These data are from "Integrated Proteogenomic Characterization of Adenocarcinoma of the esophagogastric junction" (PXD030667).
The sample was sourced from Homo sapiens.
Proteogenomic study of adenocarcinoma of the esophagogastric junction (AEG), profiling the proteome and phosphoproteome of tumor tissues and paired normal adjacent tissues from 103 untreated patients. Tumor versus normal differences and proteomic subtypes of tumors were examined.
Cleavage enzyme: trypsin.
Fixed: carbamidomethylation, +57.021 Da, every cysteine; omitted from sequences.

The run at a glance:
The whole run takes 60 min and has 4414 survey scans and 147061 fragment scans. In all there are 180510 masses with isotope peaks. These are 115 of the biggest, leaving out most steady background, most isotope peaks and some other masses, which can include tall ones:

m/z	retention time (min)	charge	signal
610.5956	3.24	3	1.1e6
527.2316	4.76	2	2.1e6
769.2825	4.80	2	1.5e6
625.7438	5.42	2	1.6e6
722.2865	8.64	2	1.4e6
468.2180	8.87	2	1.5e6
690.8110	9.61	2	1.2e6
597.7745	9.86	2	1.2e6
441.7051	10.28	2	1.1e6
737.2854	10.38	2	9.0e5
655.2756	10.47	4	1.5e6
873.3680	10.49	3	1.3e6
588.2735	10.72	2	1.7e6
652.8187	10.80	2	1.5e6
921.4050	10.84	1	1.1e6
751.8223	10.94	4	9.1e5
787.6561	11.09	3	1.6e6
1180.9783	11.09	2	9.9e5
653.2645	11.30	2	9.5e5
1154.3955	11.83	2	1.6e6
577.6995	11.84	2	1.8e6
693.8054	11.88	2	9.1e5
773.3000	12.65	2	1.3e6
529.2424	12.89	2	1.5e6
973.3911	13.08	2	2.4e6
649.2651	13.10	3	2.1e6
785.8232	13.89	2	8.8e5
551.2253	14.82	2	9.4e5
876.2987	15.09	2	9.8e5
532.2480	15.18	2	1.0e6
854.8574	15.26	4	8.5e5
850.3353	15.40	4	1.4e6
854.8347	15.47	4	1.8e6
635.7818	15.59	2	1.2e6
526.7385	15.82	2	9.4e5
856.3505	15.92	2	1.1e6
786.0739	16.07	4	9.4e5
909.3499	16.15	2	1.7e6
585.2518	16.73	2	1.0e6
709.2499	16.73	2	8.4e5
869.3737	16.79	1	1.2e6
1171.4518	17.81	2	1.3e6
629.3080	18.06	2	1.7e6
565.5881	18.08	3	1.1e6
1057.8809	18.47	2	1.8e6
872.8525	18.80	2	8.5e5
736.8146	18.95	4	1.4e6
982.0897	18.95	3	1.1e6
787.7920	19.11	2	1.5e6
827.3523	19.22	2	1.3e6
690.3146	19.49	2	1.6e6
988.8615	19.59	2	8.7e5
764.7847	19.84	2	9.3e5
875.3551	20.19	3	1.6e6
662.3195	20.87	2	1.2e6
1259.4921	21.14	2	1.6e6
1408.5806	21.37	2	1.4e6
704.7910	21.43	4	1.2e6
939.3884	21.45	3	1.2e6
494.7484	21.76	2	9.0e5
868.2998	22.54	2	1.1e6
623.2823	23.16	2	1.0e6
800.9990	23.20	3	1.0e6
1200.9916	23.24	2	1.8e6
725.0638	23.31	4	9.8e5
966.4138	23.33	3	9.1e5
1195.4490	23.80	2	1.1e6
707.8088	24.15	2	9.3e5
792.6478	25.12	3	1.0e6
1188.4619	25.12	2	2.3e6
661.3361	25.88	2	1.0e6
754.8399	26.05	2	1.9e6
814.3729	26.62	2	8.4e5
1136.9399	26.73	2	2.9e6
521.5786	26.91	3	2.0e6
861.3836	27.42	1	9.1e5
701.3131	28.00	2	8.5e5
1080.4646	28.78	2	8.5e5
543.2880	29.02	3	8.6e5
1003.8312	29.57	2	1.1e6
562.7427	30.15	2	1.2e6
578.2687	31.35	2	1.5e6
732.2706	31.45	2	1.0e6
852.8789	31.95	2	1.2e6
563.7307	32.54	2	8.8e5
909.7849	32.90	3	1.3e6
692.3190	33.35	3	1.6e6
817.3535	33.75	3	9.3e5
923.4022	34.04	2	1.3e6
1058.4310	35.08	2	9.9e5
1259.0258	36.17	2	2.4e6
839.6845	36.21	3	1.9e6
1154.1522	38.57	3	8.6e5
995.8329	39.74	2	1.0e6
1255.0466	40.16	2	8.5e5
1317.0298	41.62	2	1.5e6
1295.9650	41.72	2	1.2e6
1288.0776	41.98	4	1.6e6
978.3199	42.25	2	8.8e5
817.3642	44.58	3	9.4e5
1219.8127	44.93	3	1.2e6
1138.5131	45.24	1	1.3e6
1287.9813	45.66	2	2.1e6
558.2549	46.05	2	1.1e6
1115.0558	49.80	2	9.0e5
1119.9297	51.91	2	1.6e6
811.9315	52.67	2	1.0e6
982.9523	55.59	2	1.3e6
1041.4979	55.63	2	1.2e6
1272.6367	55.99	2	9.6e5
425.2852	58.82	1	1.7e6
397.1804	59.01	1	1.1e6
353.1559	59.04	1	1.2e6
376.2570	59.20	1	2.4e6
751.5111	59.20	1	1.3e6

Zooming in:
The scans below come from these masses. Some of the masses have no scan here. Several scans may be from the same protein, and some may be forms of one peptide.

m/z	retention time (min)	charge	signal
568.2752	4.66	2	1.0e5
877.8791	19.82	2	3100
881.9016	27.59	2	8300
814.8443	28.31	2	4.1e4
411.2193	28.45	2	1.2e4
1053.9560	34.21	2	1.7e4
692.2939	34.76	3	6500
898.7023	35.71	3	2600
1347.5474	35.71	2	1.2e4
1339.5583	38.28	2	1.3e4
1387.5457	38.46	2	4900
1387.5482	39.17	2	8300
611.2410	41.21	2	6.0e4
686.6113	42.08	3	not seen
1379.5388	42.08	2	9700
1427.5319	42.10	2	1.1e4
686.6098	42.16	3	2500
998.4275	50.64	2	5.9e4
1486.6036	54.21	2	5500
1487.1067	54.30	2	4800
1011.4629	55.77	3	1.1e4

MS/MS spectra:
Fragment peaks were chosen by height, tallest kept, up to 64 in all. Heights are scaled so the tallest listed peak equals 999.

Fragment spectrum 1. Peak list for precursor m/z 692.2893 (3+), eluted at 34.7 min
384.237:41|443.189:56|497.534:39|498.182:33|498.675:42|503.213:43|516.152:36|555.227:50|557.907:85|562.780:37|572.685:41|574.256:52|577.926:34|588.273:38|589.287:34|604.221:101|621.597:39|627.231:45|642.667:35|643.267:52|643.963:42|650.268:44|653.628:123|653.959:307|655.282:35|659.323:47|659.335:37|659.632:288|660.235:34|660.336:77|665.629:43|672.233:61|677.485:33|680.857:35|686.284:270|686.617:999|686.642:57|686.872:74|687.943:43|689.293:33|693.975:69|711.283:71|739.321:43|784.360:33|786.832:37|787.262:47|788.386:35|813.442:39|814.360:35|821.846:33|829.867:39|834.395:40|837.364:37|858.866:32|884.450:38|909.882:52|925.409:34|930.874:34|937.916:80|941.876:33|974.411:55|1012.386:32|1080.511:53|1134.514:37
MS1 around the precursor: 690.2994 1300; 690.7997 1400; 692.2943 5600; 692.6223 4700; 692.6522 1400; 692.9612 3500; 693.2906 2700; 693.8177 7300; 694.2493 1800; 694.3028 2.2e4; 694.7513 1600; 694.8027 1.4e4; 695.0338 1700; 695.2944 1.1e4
Assigned peaks: 686.617 parent-NH3+++ | 659.632 parent-H3PO4+++ | 686.284 parent-H2O+++ | 604.221 y11++ | 711.283 y13++ | 672.233 y6 | 1080.511 b10 | 574.256 y6-H3PO4 | 555.227 y11-H3PO4++ | 787.262 y7 | 829.867 b16-H3PO4++ | 786.832 b15-NH3++ | 1134.514 b11-NH3 | 498.182 y9++ | 941.876 b18-H2O++
First choice: QSGMHLTLPDAHDADS[+79.9663]GSR
Confidence: medium, 70%
Next best: QSGMHLTLPDAHDADSGS[+79.9663]R [very low, 20%]

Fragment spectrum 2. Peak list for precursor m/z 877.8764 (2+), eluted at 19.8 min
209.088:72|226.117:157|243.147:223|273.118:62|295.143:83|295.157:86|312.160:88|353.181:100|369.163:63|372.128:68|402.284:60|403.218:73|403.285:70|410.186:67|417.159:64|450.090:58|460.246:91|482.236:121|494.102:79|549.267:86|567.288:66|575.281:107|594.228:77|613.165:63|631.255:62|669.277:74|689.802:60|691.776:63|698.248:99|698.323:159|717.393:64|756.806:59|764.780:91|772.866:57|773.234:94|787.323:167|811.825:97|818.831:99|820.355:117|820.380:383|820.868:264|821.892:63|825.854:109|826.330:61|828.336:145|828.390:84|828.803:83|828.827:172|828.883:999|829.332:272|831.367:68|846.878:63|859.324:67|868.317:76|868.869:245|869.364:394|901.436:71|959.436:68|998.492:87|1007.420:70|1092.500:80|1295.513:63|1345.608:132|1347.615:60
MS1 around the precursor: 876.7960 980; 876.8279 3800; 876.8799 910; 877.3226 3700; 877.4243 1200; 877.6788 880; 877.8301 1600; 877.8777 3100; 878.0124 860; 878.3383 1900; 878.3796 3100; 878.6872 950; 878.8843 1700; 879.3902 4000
Assigned peaks: 828.883 parent-H3PO4++ | 869.364 parent-NH3++ | 820.868 y14++ | 868.869 parent-H2O++ | 243.147 b2 | 698.323 b7-H3PO4 | 226.117 b2-NH3 | 1345.608 y12 | 575.281 y5 | 460.246 y4 | 594.228 b5 | 959.436 y8 | 567.288 b6-H3PO4 | 1295.513 b11 | 273.118 y2-NH3 | 756.806 y13++
First choice: NKS[+79.9663]PSAMQQQDGLDR
Confidence: high, 99%
Next best: none close

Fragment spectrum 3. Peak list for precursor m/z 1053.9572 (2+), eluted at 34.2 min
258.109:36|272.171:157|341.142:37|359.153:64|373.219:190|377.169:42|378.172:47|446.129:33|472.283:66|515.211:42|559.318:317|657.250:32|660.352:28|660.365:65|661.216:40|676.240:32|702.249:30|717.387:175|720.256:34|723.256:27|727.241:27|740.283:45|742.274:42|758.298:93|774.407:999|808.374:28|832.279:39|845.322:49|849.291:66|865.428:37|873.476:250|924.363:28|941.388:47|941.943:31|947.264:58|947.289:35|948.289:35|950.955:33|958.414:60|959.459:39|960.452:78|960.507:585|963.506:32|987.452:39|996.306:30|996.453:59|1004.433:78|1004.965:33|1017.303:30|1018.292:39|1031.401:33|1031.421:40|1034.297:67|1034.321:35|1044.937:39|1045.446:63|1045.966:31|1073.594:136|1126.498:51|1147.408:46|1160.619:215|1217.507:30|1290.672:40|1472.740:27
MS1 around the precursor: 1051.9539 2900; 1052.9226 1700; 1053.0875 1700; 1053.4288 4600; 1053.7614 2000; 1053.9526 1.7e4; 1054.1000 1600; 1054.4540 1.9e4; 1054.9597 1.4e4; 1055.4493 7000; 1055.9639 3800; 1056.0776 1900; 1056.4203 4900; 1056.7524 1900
Assigned peaks: 774.407 y8 | 960.507 y10 | 559.318 y5 | 873.476 y9 | 1160.619 y12 | 373.219 y3 | 717.387 y7 | 272.171 y2 | 1073.594 y11 | 472.283 y4 | 660.365 y6 | 359.153 b4-H2O | 1045.446 parent-NH3++ | 377.169 b4 | 1044.937 parent-H2O++ | 258.109 b3-H2O | 1034.321 b9 | 720.256 b7-H3PO4 | 1004.965 parent-H3PO4++ | 1472.740 y15-H3PO4
First choice: TSSTCS[+79.9663]NESLSVGGTSVTPR
Confidence: fairly high, 90%
Next best: none close

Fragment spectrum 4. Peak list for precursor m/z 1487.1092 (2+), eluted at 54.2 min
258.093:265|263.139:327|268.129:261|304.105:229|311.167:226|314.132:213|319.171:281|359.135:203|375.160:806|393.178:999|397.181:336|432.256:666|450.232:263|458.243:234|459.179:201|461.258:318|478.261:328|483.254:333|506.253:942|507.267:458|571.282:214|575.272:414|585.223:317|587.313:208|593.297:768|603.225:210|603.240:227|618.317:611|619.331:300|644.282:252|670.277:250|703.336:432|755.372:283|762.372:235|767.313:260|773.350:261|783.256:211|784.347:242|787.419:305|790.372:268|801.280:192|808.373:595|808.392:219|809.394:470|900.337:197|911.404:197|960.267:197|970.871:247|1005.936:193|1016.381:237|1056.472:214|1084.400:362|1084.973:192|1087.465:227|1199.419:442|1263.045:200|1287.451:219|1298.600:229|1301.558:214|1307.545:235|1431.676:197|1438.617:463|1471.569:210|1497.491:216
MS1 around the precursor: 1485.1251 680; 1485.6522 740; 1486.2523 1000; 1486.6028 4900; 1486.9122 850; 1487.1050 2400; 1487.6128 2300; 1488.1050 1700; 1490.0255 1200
Assigned peaks: 393.178 b4 | 506.253 b5 | 375.160 b4-H2O | 593.297 b6 | 432.256 y4 | 618.317 y6 | 809.394 b8 isotope | 1199.419 y11-H3PO4 | 703.336 b7-H2O | 575.272 b6-H2O | 1084.400 y10-H3PO4 | 478.261 a5 | 319.171 y3 | 790.372 b8-H2O | 808.392 b8 | 1497.491 y13 | 900.337 y8
First choice: GYTALSQSPDENLVSLDS[+79.9663]DS[+79.9663]DGELGSR via the M+1 peak
Confidence: fairly high, 90%
Next best: none close

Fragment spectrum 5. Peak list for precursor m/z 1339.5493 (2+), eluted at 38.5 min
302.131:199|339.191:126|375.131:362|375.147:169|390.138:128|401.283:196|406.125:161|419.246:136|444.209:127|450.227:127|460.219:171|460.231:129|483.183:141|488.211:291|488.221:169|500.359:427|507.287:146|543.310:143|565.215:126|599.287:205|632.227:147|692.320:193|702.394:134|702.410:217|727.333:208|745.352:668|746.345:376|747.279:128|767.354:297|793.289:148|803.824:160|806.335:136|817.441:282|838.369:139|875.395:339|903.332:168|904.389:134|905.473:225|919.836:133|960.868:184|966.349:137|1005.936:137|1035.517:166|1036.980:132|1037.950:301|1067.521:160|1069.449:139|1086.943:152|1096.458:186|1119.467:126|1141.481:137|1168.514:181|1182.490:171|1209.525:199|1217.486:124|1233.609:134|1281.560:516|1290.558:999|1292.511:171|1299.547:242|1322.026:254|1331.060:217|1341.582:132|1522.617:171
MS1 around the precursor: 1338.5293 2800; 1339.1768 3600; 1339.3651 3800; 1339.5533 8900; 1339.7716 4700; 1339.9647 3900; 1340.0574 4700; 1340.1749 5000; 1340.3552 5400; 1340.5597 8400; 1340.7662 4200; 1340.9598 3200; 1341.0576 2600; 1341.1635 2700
Assigned peaks: 1290.558 parent-H3PO4++ | 745.352 b6 | 500.359 y4 | 375.131 b3 | 817.441 y7 | 702.410 y6 | 1331.060 parent-NH3++ | 727.333 b6-H2O | 599.287 b5-NH3 | 1209.525 y21++ | 401.283 y3 | 460.219 a4 | 488.221 b4 | 1086.943 y19-H2O++
First choice: MENLKEEEDDDSSTAS[+79.9663]DSDVLIR
Confidence: low, 40%
Next best: MENLKEEEDDDS[+79.9663]STASDSDVLIR [very low, 25%]; MENLKEEEDDDSS[+79.9663]TASDSDVLIR [very low, 15%]; MENLKEEEDDDSST[+79.9663]ASDSDVLIR [very low, 10%]

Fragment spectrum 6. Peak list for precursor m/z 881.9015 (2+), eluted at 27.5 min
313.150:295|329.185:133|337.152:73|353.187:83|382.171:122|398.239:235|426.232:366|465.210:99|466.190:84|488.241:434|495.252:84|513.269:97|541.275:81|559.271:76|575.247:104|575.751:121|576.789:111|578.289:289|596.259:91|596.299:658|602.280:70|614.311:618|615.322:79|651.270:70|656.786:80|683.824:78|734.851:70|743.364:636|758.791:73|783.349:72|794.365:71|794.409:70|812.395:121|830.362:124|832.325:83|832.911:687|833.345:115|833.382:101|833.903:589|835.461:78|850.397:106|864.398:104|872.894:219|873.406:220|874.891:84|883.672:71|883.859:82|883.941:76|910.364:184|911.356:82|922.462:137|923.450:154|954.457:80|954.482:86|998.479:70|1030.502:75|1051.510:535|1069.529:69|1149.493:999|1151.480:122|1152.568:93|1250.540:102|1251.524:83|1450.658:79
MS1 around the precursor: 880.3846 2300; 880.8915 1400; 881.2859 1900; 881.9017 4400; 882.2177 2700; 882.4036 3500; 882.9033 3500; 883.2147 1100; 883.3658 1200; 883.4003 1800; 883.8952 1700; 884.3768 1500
Assigned peaks: 1149.493 y11 | 832.911 parent-H3PO4++ | 596.299 b6-H2O | 743.364 y7 | 614.311 b6 | 1051.510 y11-H3PO4 | 488.241 y4 | 426.232 b4 | 313.150 b3 | 398.239 a4 | 872.894 parent-H2O++ | 910.364 y8 | 922.462 b10-H3PO4 | 575.751 y11++ isotope | 812.395 y8-H3PO4 | 576.789 y12-H3PO4++ | 575.247 y11++ | 1250.540 y12 | 833.382 y16++ | 513.269 b5 | 1152.568 y12-H3PO4 | 495.252 b5-H2O | 541.275 y5-H2O | 954.457 y10-H3PO4 | 1450.658 y14
First choice: PSQLSTPAAS[+79.9663]PSASEPR
Confidence: high, 99%
Next best: none close

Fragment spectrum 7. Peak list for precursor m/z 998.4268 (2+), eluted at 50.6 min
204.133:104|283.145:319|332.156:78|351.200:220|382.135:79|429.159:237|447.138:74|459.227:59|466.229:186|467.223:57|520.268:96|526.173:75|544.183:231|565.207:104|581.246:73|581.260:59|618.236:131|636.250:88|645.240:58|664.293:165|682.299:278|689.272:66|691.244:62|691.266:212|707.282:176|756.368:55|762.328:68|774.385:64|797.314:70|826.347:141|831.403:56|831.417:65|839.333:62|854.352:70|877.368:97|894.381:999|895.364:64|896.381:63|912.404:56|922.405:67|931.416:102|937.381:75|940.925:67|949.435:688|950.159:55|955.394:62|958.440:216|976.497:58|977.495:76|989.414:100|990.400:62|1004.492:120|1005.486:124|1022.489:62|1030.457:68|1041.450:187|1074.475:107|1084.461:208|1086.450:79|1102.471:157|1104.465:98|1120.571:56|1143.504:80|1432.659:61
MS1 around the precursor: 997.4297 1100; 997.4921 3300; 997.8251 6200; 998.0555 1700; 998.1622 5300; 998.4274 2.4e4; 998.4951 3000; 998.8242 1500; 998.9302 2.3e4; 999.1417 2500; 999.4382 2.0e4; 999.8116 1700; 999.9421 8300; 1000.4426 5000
Assigned peaks: 894.381 y8 | 949.435 parent-H3PO4++ | 682.299 y6 | 429.159 int PDTD | 544.183 int PDTDD | 351.200 y3 | 1084.461 b10-H2O | 1041.450 y9 | 466.229 y4 | 707.282 b7 | 664.293 y6-H2O | 1102.471 b10 | 618.236 b6-H2O | 1004.492 b10-H3PO4 | 1074.475 a10 | 204.133 y2 | 565.207 b5 | 989.414 parent-H2O++ | 877.368 y8-NH3 | 636.250 b6 | 937.381 b9-H2O | 854.352 b8 | 689.272 b7-H2O | 955.394 b9 | 1432.659 b14-H3PO4 | 581.260 y5 | 756.368 b8-H3PO4
First choice: RGS[+79.9663]PSAAFTFPDTDDFGK
Confidence: fairly high, 95%
Next best: none close

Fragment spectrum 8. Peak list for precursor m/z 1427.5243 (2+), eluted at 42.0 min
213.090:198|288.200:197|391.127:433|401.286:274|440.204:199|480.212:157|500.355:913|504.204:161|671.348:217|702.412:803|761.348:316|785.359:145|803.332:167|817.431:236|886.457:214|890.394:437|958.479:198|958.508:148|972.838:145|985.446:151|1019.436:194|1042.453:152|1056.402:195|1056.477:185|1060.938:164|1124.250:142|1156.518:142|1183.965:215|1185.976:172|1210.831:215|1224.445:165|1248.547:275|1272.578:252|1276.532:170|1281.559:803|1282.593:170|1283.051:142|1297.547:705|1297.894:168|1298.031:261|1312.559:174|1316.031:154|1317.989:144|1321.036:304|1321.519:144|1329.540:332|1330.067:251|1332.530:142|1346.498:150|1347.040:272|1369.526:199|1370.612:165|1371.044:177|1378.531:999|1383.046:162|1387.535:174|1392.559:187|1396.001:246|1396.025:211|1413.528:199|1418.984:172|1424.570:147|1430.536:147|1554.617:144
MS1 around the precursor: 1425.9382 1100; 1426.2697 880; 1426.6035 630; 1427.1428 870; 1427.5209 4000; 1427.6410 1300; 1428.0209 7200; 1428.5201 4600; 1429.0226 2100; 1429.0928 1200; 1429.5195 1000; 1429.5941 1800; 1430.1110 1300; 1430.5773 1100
Assigned peaks: 1378.531 parent-H3PO4++ | 500.355 y4 | 702.412 y6 | 890.394 b7 | 391.127 b3 | 761.348 b6 | 401.286 y3 | 817.431 y7 | 886.457 y8-H3PO4 | 288.200 y2 | 1019.436 b8 | 1392.559 y12-H3PO4 | 1418.984 parent-NH3++ | 504.204 b4 | 1346.498 b11-H2O | 1156.518 y10
First choice: M[+15.9949]ENLKEEEDDDS[+79.9663]S[+79.9663]TAS[+79.9663]DSDVLIR
Confidence: fairly high, 85%
Next best: none close

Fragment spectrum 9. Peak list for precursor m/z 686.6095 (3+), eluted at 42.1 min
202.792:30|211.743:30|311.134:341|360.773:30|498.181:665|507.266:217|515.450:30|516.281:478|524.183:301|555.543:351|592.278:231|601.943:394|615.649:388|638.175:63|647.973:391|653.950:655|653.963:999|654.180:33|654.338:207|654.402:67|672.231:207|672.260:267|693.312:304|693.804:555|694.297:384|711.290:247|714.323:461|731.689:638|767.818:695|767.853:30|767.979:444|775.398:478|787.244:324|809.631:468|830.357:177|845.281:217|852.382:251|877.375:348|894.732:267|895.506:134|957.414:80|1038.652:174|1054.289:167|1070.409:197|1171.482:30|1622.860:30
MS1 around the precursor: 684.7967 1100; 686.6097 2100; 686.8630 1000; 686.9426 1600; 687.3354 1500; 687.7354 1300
Assigned peaks: 653.963 parent-H3PO4+++ | 767.818 y14++ | 498.181 y9++ | 693.804 b13++ | 787.244 y7 | 524.183 b5 | 711.290 y13++ | 672.231 y6
First choice: [-17.0265]-QSGMHLTLPDAHDADS[+79.9663]GSR
Confidence: low, 45%
Next best: [-17.0265]-QSGMHLTLPDAHDADSGS[+79.9663]R [very low, 10%]

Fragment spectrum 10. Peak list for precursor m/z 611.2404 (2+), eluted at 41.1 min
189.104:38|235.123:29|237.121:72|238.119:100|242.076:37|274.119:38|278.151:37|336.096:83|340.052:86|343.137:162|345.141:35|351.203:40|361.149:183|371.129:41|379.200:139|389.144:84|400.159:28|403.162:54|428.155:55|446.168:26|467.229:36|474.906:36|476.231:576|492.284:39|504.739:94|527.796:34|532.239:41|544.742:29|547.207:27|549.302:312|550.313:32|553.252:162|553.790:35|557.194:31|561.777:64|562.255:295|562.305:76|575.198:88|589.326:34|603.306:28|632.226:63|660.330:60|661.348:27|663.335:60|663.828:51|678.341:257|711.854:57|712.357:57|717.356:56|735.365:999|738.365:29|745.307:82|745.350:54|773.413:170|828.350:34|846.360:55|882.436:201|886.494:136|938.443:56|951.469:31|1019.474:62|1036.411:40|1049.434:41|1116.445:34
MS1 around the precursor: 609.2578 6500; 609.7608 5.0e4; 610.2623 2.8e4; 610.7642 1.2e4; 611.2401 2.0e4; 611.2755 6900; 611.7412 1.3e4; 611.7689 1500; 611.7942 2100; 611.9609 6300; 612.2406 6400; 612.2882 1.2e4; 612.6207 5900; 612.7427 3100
Assigned peaks: 735.365 y7 | 476.231 y9-H3PO4++ | 549.302 y5 | 562.255 parent-H3PO4++ | 678.341 y6 | 882.436 y8 | 379.200 y3 | 504.739 y10-H3PO4++ | 575.198 b6-H3PO4 | 340.052 b3 | 389.144 b4-H3PO4 | 745.307 b8-H3PO4 | 632.226 b7-H3PO4 | 660.330 y6-H2O | 717.356 y7-H2O | 846.360 b9-H3PO4 | 1049.434 y9 | 492.284 y4 | 278.151 y2 | 242.076 b3-H3PO4 | 951.469 y9-H3PO4 | 446.168 b5-H3PO4
First choice: DGS[+79.9663]FGEGLTMK
Confidence: high, 99%
Next best: none close

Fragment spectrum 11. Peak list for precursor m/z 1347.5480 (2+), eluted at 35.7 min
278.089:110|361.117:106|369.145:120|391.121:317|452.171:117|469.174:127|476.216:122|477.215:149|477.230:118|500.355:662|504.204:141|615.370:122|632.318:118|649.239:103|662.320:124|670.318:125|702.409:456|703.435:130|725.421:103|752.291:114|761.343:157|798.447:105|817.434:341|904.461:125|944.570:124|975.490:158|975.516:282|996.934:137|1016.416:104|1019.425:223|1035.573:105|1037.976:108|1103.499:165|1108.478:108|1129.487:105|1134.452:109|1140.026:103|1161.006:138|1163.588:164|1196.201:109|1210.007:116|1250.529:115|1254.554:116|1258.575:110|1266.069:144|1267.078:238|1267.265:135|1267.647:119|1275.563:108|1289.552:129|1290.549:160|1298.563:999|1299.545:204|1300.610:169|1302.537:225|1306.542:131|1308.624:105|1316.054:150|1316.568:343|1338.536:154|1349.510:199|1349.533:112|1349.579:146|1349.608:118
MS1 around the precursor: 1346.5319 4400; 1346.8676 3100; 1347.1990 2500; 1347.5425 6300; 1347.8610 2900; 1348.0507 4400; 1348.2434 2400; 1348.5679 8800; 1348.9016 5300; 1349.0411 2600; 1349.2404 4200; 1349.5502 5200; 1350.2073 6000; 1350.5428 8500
Against scan 8, the neutral mass is about 159.95 Da lighter. The peaks in common include that scan's b3, b4, b6, b8, y4, y6 and y7.
Assigned peaks: 1298.563 parent-H3PO4++ | 500.355 y4 | 702.409 y6 | 817.434 y7 | 391.121 b3 | 975.516 y9 | 1019.425 b8 | 1103.499 y20-H3PO4++ | 1163.588 y11 | 761.343 b6 | 1338.536 parent-H2O++ | 504.204 b4 | 904.461 y8 | 476.216 a4 | 615.370 y5 | 632.318 b5 | 1134.452 b9
First choice: M[+15.9949]ENLKEEEDDDS[+79.9663]STASDSDVLIR
Confidence: fairly high, 90%
Next best: none close

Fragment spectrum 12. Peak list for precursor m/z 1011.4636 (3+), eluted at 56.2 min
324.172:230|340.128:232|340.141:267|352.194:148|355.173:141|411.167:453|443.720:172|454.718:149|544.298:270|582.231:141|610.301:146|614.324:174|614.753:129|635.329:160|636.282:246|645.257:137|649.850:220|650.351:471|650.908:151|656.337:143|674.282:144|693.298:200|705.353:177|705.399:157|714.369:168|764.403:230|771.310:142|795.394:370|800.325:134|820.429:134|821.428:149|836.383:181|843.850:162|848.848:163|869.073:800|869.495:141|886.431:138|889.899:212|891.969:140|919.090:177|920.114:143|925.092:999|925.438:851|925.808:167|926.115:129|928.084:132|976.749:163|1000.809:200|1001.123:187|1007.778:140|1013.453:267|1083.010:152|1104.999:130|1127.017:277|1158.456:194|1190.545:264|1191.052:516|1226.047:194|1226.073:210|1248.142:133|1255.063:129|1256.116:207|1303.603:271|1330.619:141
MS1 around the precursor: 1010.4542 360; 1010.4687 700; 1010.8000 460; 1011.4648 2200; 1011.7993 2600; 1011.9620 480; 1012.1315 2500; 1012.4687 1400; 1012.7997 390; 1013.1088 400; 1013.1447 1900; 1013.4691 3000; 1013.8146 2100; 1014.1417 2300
Assigned peaks: 925.438 b11 | 1191.052 y23++ isotope | 544.298 y9++ | 1190.545 y23++ | 764.403 y13++ | 649.850 y11++ | 1226.073 y24++ | 705.353 y12-NH3++ | 1083.010 y20++ | 656.337 y5-NH3 | 891.969 y16++ | 820.429 y6
First choice: CVPAPGAGASGGTS[+79.9663]PSATQPNPAVFIFEHK
Confidence: medium, 70%
Next best: CVPAPGAGASGGT[+79.9663]SPSATQPNPAVFIFEHK [very low, 10%]; CVPAPGAGAS[+79.9663]GGTSPSATQPNPAVFIFEHK [very low, 5%]

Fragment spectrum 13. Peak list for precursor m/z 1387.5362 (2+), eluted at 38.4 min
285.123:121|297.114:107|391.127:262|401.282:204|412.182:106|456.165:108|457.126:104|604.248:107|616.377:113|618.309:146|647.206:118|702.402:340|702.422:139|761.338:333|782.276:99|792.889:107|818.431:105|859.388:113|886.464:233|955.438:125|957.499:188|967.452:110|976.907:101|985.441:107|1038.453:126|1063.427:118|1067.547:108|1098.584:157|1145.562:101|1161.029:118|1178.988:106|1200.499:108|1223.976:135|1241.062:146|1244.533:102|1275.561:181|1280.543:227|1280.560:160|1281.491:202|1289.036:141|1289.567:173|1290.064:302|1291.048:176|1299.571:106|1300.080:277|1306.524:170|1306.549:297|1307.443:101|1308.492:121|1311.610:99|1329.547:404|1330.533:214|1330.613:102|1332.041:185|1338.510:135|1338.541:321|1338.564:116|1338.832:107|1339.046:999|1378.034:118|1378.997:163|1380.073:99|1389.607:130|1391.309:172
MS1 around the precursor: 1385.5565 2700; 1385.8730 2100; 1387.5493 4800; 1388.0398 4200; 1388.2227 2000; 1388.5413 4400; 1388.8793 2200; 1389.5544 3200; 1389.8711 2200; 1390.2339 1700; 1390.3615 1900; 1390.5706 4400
Relative to scan 8, this peptide measures about 79.98 Da lighter. Recurring here: that scan's b3, b6, y3 and y6.
Assigned peaks: 1339.046 parent-H3PO4++ isotope | 761.338 b6 | 1338.541 parent-H3PO4++ | 391.127 b3 | 886.464 y8-H3PO4 | 401.282 y3 | 957.499 y9-H3PO4 | 1378.997 parent-NH3++ | 702.422 y6 | 1038.453 y9-NH3 | 955.438 b8-CH4SO | 1200.499 y21-H3PO4++ | 1145.562 y11-H3PO4
First choice: M[+15.9949]ENLKEEEDDDS[+79.9663]STAS[+79.9663]DSDVLIR
Confidence: medium, 70%
Next best: M[+15.9949]ENLKEEEDDDSS[+79.9663]TAS[+79.9663]DSDVLIR [very low, 5%]; M[+15.9949]ENLKEEEDDDS[+79.9663]STASDS[+79.9663]DVLIR [very low, 5%]

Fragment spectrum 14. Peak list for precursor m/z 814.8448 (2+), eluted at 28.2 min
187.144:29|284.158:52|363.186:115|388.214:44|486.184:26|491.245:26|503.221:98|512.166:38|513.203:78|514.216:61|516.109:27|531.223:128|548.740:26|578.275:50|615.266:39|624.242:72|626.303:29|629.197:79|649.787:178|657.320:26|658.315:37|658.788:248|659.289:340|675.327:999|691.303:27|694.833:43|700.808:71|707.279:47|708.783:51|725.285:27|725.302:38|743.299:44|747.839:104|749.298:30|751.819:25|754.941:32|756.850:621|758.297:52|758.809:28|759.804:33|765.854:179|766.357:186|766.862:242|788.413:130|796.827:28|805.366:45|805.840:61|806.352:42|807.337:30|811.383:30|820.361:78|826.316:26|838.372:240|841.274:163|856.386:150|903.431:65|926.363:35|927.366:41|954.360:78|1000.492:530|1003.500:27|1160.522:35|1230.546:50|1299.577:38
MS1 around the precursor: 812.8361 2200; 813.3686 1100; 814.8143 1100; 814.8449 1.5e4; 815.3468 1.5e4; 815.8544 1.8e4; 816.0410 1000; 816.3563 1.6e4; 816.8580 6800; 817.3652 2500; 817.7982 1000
Assigned peaks: 675.327 y6 | 1000.492 y9 | 659.289 y12-H3PO4++ isotope | 658.788 y12-H3PO4++ | 766.862 parent-H3PO4++ 2nd isotope | 766.357 parent-H3PO4++ isotope | 765.854 parent-H3PO4++ | 841.274 b7 | 856.386 b8-H3PO4 | 788.413 y7 | 531.223 b5-H3PO4 | 363.186 y3 | 629.197 b5 | 954.360 b8 | 903.431 y8 | 805.840 parent-H2O++ | 758.297 y13++ | 284.158 b3-H2O | 578.275 y5 | 743.299 b7-H3PO4 | 927.366 a8 isotope | 615.266 y11-H3PO4++ | 1160.522 y10 | 926.363 a8 | 749.298 y13-H2O++ | 187.144 a2 | 657.320 y6-H2O | 491.245 y4
First choice: LTSS[+79.9663]CPDLPSQTDK
Confidence: low, 55%
Next best: LTS[+79.9663]SCPDLPSQTDK [low, 40%]

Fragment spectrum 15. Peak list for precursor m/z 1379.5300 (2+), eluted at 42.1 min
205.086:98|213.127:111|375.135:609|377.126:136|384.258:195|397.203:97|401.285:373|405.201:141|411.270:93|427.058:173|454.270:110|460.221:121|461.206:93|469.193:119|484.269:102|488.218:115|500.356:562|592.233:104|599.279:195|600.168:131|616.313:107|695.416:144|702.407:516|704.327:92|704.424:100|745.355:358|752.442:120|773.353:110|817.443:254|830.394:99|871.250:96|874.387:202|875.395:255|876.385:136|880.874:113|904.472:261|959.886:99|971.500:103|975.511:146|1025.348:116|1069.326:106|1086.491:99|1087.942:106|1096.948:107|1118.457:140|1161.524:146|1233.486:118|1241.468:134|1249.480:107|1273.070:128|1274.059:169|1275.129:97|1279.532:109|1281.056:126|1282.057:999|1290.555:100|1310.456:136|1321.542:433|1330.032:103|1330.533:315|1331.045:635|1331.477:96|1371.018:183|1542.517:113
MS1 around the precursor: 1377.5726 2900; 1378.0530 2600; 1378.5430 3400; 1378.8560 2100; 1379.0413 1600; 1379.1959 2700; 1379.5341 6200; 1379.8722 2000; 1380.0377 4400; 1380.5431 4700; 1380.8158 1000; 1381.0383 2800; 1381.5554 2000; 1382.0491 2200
Relative to scan 11, this peptide measures about 63.96 Da heavier. The peaks in common include that scan's y4, y6, y7, y8 and y9.
Assigned peaks: 1331.045 parent-H3PO4++ isotope | 375.135 b3 | 500.356 y4 | 702.407 y6 | 401.285 y3 | 745.355 b6 | 1330.533 parent-H3PO4++ | 904.472 y8 | 817.443 y7 | 874.387 b7 | 384.258 y3-NH3 | 599.279 b5-NH3 | 1371.018 parent-NH3++ | 975.511 y9 | 1118.457 b9 | 460.221 a4 | 1233.486 b10 | 488.218 b4 | 616.313 b5 | 1249.480 y21++ | 1331.477 b11-NH3
First choice: MENLKEEEDDDS[+79.9663]S[+79.9663]TASDSDVLIR
Confidence: low, 60%
Next best: MENLKEEEDDDS[+79.9663]ST[+79.9663]ASDSDVLIR [very low, 30%]; MENLKEEEDDDSS[+79.9663]T[+79.9663]ASDSDVLIR [very low, 10%]

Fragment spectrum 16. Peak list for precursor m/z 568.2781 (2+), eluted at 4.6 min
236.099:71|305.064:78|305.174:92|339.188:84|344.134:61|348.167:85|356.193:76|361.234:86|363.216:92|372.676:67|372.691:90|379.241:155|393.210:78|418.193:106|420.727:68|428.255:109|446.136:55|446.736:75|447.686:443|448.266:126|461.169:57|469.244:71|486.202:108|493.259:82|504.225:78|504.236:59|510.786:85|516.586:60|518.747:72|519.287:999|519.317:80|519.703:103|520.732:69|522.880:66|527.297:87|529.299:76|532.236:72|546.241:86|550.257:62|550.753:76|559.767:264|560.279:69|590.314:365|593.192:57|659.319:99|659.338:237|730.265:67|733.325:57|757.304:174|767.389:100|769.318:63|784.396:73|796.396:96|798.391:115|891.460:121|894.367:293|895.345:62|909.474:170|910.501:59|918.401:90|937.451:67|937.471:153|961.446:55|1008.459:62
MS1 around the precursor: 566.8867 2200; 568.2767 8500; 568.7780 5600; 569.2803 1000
Assigned peaks: 519.287 parent-H3PO4++ | 447.686 y8++ | 590.314 y6 | 894.367 y8 | 559.767 parent-NH3++ | 659.338 y7-H3PO4 | 757.304 y7 | 909.474 y9-H3PO4 | 379.241 b3 | 448.266 b4-H3PO4 | 891.460 b9-H3PO4 | 796.396 y8-H3PO4 | 918.401 b8 | 361.234 b3-H2O | 546.241 b4 | 493.259 y5 | 305.064 int HS[+79.9663] | 372.676 b6++ | 504.236 y9++
First choice: KLHS[+79.9663]PTSSAK
Confidence: high, 99%
Next best: none close

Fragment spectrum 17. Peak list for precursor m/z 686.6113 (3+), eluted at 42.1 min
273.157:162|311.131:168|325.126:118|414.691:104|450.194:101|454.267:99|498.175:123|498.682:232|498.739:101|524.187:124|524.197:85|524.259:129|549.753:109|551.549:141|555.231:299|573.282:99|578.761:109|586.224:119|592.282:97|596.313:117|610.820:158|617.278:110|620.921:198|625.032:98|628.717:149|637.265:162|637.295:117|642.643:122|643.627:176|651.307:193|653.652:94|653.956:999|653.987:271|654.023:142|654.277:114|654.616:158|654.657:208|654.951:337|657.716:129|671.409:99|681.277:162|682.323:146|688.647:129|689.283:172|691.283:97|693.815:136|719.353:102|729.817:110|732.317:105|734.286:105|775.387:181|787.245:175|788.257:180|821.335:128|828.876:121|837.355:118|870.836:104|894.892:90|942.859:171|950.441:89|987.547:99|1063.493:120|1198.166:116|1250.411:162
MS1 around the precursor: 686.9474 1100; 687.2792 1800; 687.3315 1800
Assigned peaks: 653.956 parent-H3PO4+++ | 555.231 y11-H3PO4++ | 689.283 y7-H3PO4 | 637.265 b6 | 693.815 b13++ | 821.335 b16-H3PO4++ | 498.175 y9++ | 1063.493 b10 | 524.197 b5
First choice: [-17.0265]-QSGMHLTLPDAHDADS[+79.9663]GSR
Confidence: low, 50%
Next best: [-17.0265]-QSGMHLTLPDAHDADSGS[+79.9663]R [very low, 20%]

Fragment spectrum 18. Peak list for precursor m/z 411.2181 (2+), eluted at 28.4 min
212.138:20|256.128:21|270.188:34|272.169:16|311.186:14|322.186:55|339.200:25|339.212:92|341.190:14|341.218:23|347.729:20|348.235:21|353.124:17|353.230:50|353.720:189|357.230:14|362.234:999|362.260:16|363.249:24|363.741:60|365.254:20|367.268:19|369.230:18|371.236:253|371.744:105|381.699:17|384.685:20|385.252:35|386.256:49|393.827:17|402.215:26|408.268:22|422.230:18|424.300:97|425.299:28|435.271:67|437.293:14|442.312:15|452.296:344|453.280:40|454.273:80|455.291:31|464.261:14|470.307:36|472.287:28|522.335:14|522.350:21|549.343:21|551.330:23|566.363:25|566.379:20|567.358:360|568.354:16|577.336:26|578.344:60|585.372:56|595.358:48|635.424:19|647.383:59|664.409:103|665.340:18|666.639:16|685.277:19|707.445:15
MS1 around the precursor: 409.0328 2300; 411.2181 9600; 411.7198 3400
Assigned peaks: none
First choice: not identified

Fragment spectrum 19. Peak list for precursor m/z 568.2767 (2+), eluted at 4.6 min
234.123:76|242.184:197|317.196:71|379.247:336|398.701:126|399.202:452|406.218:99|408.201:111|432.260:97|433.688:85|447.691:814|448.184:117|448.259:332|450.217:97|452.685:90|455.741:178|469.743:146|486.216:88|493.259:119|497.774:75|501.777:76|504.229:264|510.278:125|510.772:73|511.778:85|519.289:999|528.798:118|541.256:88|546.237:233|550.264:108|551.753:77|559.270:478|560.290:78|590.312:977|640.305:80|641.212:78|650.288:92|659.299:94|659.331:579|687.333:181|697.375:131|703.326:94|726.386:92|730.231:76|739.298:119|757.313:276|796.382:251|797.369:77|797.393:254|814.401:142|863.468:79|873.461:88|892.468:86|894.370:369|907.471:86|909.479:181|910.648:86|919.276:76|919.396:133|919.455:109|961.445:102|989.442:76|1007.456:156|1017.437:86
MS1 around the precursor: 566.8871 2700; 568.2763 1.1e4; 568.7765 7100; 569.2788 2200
The same precursor as scan 16 and at about the same time. The peaks in common include scan 16's b3, b4, y5, y6, y7, y8, y8++ and y9++.
Assigned peaks: 519.289 parent-H3PO4++ | 590.312 y6 | 447.691 y8++ | 659.331 y7-H3PO4 | 559.270 parent-H2O++ | 894.370 y8 | 379.247 b3 | 448.259 b4-H3PO4 | 757.313 y7 | 504.229 y9++ | 797.393 y8-H3PO4 isotope | 796.382 y8-H3PO4 | 546.237 b4 | 242.184 b2 | 909.479 y9-H3PO4 | 1007.456 y9 | 398.701 y8-H3PO4++ | 739.298 y7-H2O | 493.259 y5 | 961.445 a9 | 486.216 b9-H2O++ | 989.442 b9
First choice: KLHS[+79.9663]PTSSAK
Confidence: high, 99%
Next best: none close

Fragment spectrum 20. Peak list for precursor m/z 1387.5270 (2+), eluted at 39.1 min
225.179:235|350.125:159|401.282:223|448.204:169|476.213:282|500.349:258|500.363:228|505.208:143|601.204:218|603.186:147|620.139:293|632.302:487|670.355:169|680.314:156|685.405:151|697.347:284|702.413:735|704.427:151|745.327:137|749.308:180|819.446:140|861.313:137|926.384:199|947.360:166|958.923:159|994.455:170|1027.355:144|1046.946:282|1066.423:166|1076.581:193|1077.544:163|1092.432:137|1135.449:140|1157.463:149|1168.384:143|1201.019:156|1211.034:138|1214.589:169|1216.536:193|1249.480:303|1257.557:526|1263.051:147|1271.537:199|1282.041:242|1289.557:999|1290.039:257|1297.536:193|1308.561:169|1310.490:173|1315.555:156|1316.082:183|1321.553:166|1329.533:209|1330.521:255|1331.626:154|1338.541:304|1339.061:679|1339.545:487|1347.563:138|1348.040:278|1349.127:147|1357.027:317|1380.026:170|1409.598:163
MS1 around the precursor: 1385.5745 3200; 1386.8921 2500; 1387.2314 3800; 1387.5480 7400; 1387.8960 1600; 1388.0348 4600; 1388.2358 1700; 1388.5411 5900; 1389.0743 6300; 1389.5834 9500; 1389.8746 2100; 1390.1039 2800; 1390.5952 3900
Assigned peaks: 702.413 y6 | 632.302 b5 | 1338.541 parent-H3PO4++ | 1249.480 b10 | 697.347 b6-CH4SO | 500.349 y4 | 401.282 y3
First choice: M[+15.9949]ENLKEEEDDDS[+79.9663]S[+79.9663]TASDSDVLIR
Confidence: very low, 20%
Next best: M[+15.9949]ENLKEEEDDDS[+79.9663]STAS[+79.9663]DSDVLIR [very low, 15%]; M[+15.9949]ENLKEEEDDDS[+79.9663]ST[+79.9663]ASDSDVLIR [very low, 10%]; M[+15.9949]ENLKEEEDDDSS[+79.9663]TAS[+79.9663]DSDVLIR [very low, 5%]

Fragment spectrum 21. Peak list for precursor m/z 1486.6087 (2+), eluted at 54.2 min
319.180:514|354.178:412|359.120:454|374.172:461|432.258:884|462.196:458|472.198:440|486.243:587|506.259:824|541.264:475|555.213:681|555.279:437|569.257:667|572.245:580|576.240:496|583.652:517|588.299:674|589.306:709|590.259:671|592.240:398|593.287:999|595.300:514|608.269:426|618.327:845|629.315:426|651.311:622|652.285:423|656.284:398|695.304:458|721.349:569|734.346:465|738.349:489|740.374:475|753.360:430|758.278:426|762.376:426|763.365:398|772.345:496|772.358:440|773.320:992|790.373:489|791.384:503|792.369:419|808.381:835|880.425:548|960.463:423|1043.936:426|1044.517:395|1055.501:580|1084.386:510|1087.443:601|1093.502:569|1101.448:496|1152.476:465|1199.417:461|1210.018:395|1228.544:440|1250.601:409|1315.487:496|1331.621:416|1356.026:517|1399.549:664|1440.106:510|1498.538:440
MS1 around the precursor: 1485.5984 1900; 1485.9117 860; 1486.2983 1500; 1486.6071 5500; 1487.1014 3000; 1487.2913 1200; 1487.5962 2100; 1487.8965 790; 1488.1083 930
Assigned peaks: 593.287 b6 | 432.258 y4 | 618.327 y6 | 808.381 b8 | 506.259 b5 | 569.257 int PDENL | 1399.549 y13-H3PO4 | 721.349 b7 | 1084.386 y10-H3PO4 | 791.384 b8-H2O isotope | 790.373 b8-H2O | 1199.417 y11-H3PO4 | 359.120 int DEN
First choice: GYTALSQSPDENLVSLDS[+79.9663]DS[+79.9663]DGELGSR
Confidence: medium, 80%
Next best: none close

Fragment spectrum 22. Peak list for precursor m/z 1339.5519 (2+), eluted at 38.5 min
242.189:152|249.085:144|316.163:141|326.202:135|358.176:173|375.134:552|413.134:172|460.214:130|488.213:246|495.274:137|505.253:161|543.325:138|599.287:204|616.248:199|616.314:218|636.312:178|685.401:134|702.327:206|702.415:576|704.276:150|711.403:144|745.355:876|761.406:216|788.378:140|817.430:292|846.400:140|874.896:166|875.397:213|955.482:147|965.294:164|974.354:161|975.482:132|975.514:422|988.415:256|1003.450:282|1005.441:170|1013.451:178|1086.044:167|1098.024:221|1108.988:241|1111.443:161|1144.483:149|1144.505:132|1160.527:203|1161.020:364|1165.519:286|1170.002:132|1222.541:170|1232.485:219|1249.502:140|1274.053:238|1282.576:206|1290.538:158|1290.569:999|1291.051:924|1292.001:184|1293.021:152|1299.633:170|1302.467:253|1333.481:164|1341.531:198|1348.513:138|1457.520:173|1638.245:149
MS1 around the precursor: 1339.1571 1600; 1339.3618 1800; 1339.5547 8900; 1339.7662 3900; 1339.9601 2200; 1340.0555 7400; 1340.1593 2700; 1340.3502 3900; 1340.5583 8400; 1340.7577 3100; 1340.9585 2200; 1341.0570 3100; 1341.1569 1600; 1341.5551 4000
Assigned peaks: 1290.569 parent-H3PO4++ | 745.355 b6 | 702.415 y6 | 375.134 b3 | 975.514 y9 | 1161.020 y21-H3PO4++ isotope | 817.430 y7 | 1003.450 b8 | 488.213 b4 | 1274.053 y22++ | 616.314 b5 | 599.287 b5-NH3 | 1160.527 y21-H3PO4++ | 1348.513 b11 | 685.401 y6-NH3
First choice: MENLKEEEDDDS[+79.9663]STASDSDVLIR
Confidence: low, 50%
Next best: MENLKEEEDDDSST[+79.9663]ASDSDVLIR [very low, 25%]; MENLKEEEDDDSS[+79.9663]TASDSDVLIR [very low, 20%]

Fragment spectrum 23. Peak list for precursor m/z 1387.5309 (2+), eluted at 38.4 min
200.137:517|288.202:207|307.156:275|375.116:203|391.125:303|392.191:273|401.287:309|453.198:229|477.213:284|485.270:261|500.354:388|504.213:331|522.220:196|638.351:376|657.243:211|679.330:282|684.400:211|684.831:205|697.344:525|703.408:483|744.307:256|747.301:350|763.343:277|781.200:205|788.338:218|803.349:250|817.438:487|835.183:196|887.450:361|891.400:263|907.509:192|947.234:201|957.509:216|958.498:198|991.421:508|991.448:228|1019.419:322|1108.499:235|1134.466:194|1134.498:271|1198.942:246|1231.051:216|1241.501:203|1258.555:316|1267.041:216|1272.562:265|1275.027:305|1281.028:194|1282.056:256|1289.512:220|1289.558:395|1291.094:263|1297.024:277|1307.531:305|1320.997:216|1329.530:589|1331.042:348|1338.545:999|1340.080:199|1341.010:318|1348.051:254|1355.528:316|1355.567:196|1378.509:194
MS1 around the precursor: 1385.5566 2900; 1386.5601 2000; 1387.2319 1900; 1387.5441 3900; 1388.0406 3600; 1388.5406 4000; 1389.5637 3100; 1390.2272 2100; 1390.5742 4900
Assigned peaks: 1338.545 parent-H3PO4++ | 817.438 y7 | 500.354 y4 | 504.213 b4 | 1019.419 b8 | 1355.528 parent-CH4SO++ | 401.287 y3 | 391.125 b3 | 485.270 int ENLK | 957.509 y9-H3PO4 | 684.400 y6-H2O | 288.202 y2 | 1134.466 b9 | 1378.509 parent-H2O++
First choice: M[+15.9949]ENLKEEEDDDS[+79.9663]STAS[+79.9663]DSDVLIR
Confidence: very low, 30%
Next best: M[+15.9949]ENLKEEEDDDS[+79.9663]STASDS[+79.9663]DVLIR [very low, 15%]; M[+15.9949]ENLKEEEDDDSST[+79.9663]AS[+79.9663]DSDVLIR [very low, 10%]; M[+15.9949]ENLKEEEDDDSS[+79.9663]TAS[+79.9663]DSDVLIR [very low, 10%]

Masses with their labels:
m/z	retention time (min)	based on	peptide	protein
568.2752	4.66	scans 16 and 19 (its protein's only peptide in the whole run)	KLHS[+79.9663]PTSSAK	TBC1D8B (rests on one peptide)
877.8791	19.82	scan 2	NKS[+79.9663]PSAMQQQDGLDR	TBC1D4
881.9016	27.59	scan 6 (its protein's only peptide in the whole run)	PSQLSTPAAS[+79.9663]PSASEPR	FBXW9 (rests on one peptide)
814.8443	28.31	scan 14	LTSS[+79.9663]CPDLPSQTDK (site uncertain)	STX17
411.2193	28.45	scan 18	unlabelled	-
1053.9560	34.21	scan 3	TSSTCS[+79.9663]NESLSVGGTSVTPR	TBC1D4
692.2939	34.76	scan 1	QSGMHLTLPDAHDADS[+79.9663]GSR (site uncertain)	TTC7A
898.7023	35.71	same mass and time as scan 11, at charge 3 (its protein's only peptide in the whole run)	M[+15.9949]ENLKEEEDDDS[+79.9663]STASDSDVLIR	TMEM104 (rests on one peptide)
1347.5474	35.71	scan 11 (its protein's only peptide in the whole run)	M[+15.9949]ENLKEEEDDDS[+79.9663]STASDSDVLIR	TMEM104 (rests on one peptide)
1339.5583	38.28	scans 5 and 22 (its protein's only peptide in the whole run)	MENLKEEEDDDS[+79.9663]STASDSDVLIR (site uncertain)	TMEM104 (rests on one peptide)
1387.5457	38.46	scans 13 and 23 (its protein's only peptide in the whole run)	M[+15.9949]ENLKEEEDDDS[+79.9663]STAS[+79.9663]DSDVLIR (site uncertain)	TMEM104 (rests on one peptide)
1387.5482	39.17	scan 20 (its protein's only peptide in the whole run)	M[+15.9949]ENLKEEEDDDS[+79.9663]S[+79.9663]TASDSDVLIR (only a guess)	TMEM104, if the peptide is right (rests on one peptide)
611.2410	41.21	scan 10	DGS[+79.9663]FGEGLTMK	TTC7A
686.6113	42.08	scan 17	[-17.0265]-QSGMHLTLPDAHDADS[+79.9663]GSR (uncertain)	TTC7A, if the peptide is right
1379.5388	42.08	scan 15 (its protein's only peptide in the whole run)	MENLKEEEDDDS[+79.9663]S[+79.9663]TASDSDVLIR (site uncertain)	TMEM104 (rests on one peptide)
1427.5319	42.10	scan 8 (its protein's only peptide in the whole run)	M[+15.9949]ENLKEEEDDDS[+79.9663]S[+79.9663]TAS[+79.9663]DSDVLIR	TMEM104 (rests on one peptide)
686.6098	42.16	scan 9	[-17.0265]-QSGMHLTLPDAHDADS[+79.9663]GSR (only a guess)	TTC7A, if the peptide is right
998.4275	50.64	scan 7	RGS[+79.9663]PSAAFTFPDTDDFGK	TTC7A
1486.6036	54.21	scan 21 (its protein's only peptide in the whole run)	GYTALSQSPDENLVSLDS[+79.9663]DS[+79.9663]DGELGSR (uncertain)	FAM219B, if the peptide is right (rests on one peptide)
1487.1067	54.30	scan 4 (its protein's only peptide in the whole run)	GYTALSQSPDENLVSLDS[+79.9663]DS[+79.9663]DGELGSR via the M+1 peak	FAM219B (rests on one peptide)
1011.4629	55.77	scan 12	CVPAPGAGASGGTS[+79.9663]PSATQPNPAVFIFEHK (site uncertain)	TBC1D4

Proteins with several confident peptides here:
- Scans 1, 7 and 10: 3 peptides of Tetratricopeptide repeat protein 7A (TTC7A, Q9ULT0). These scans cover residues 49-66, 645-655 and 657-675 of its 858 residues. Scans 9 and 17 may belong here too.
- Scans 2, 3 and 12: 3 peptides of TBC1 domain family member 4 (TBC1D4, O60343). These scans cover residues 93-122, 749-768 and 785-799 of its 1298 residues.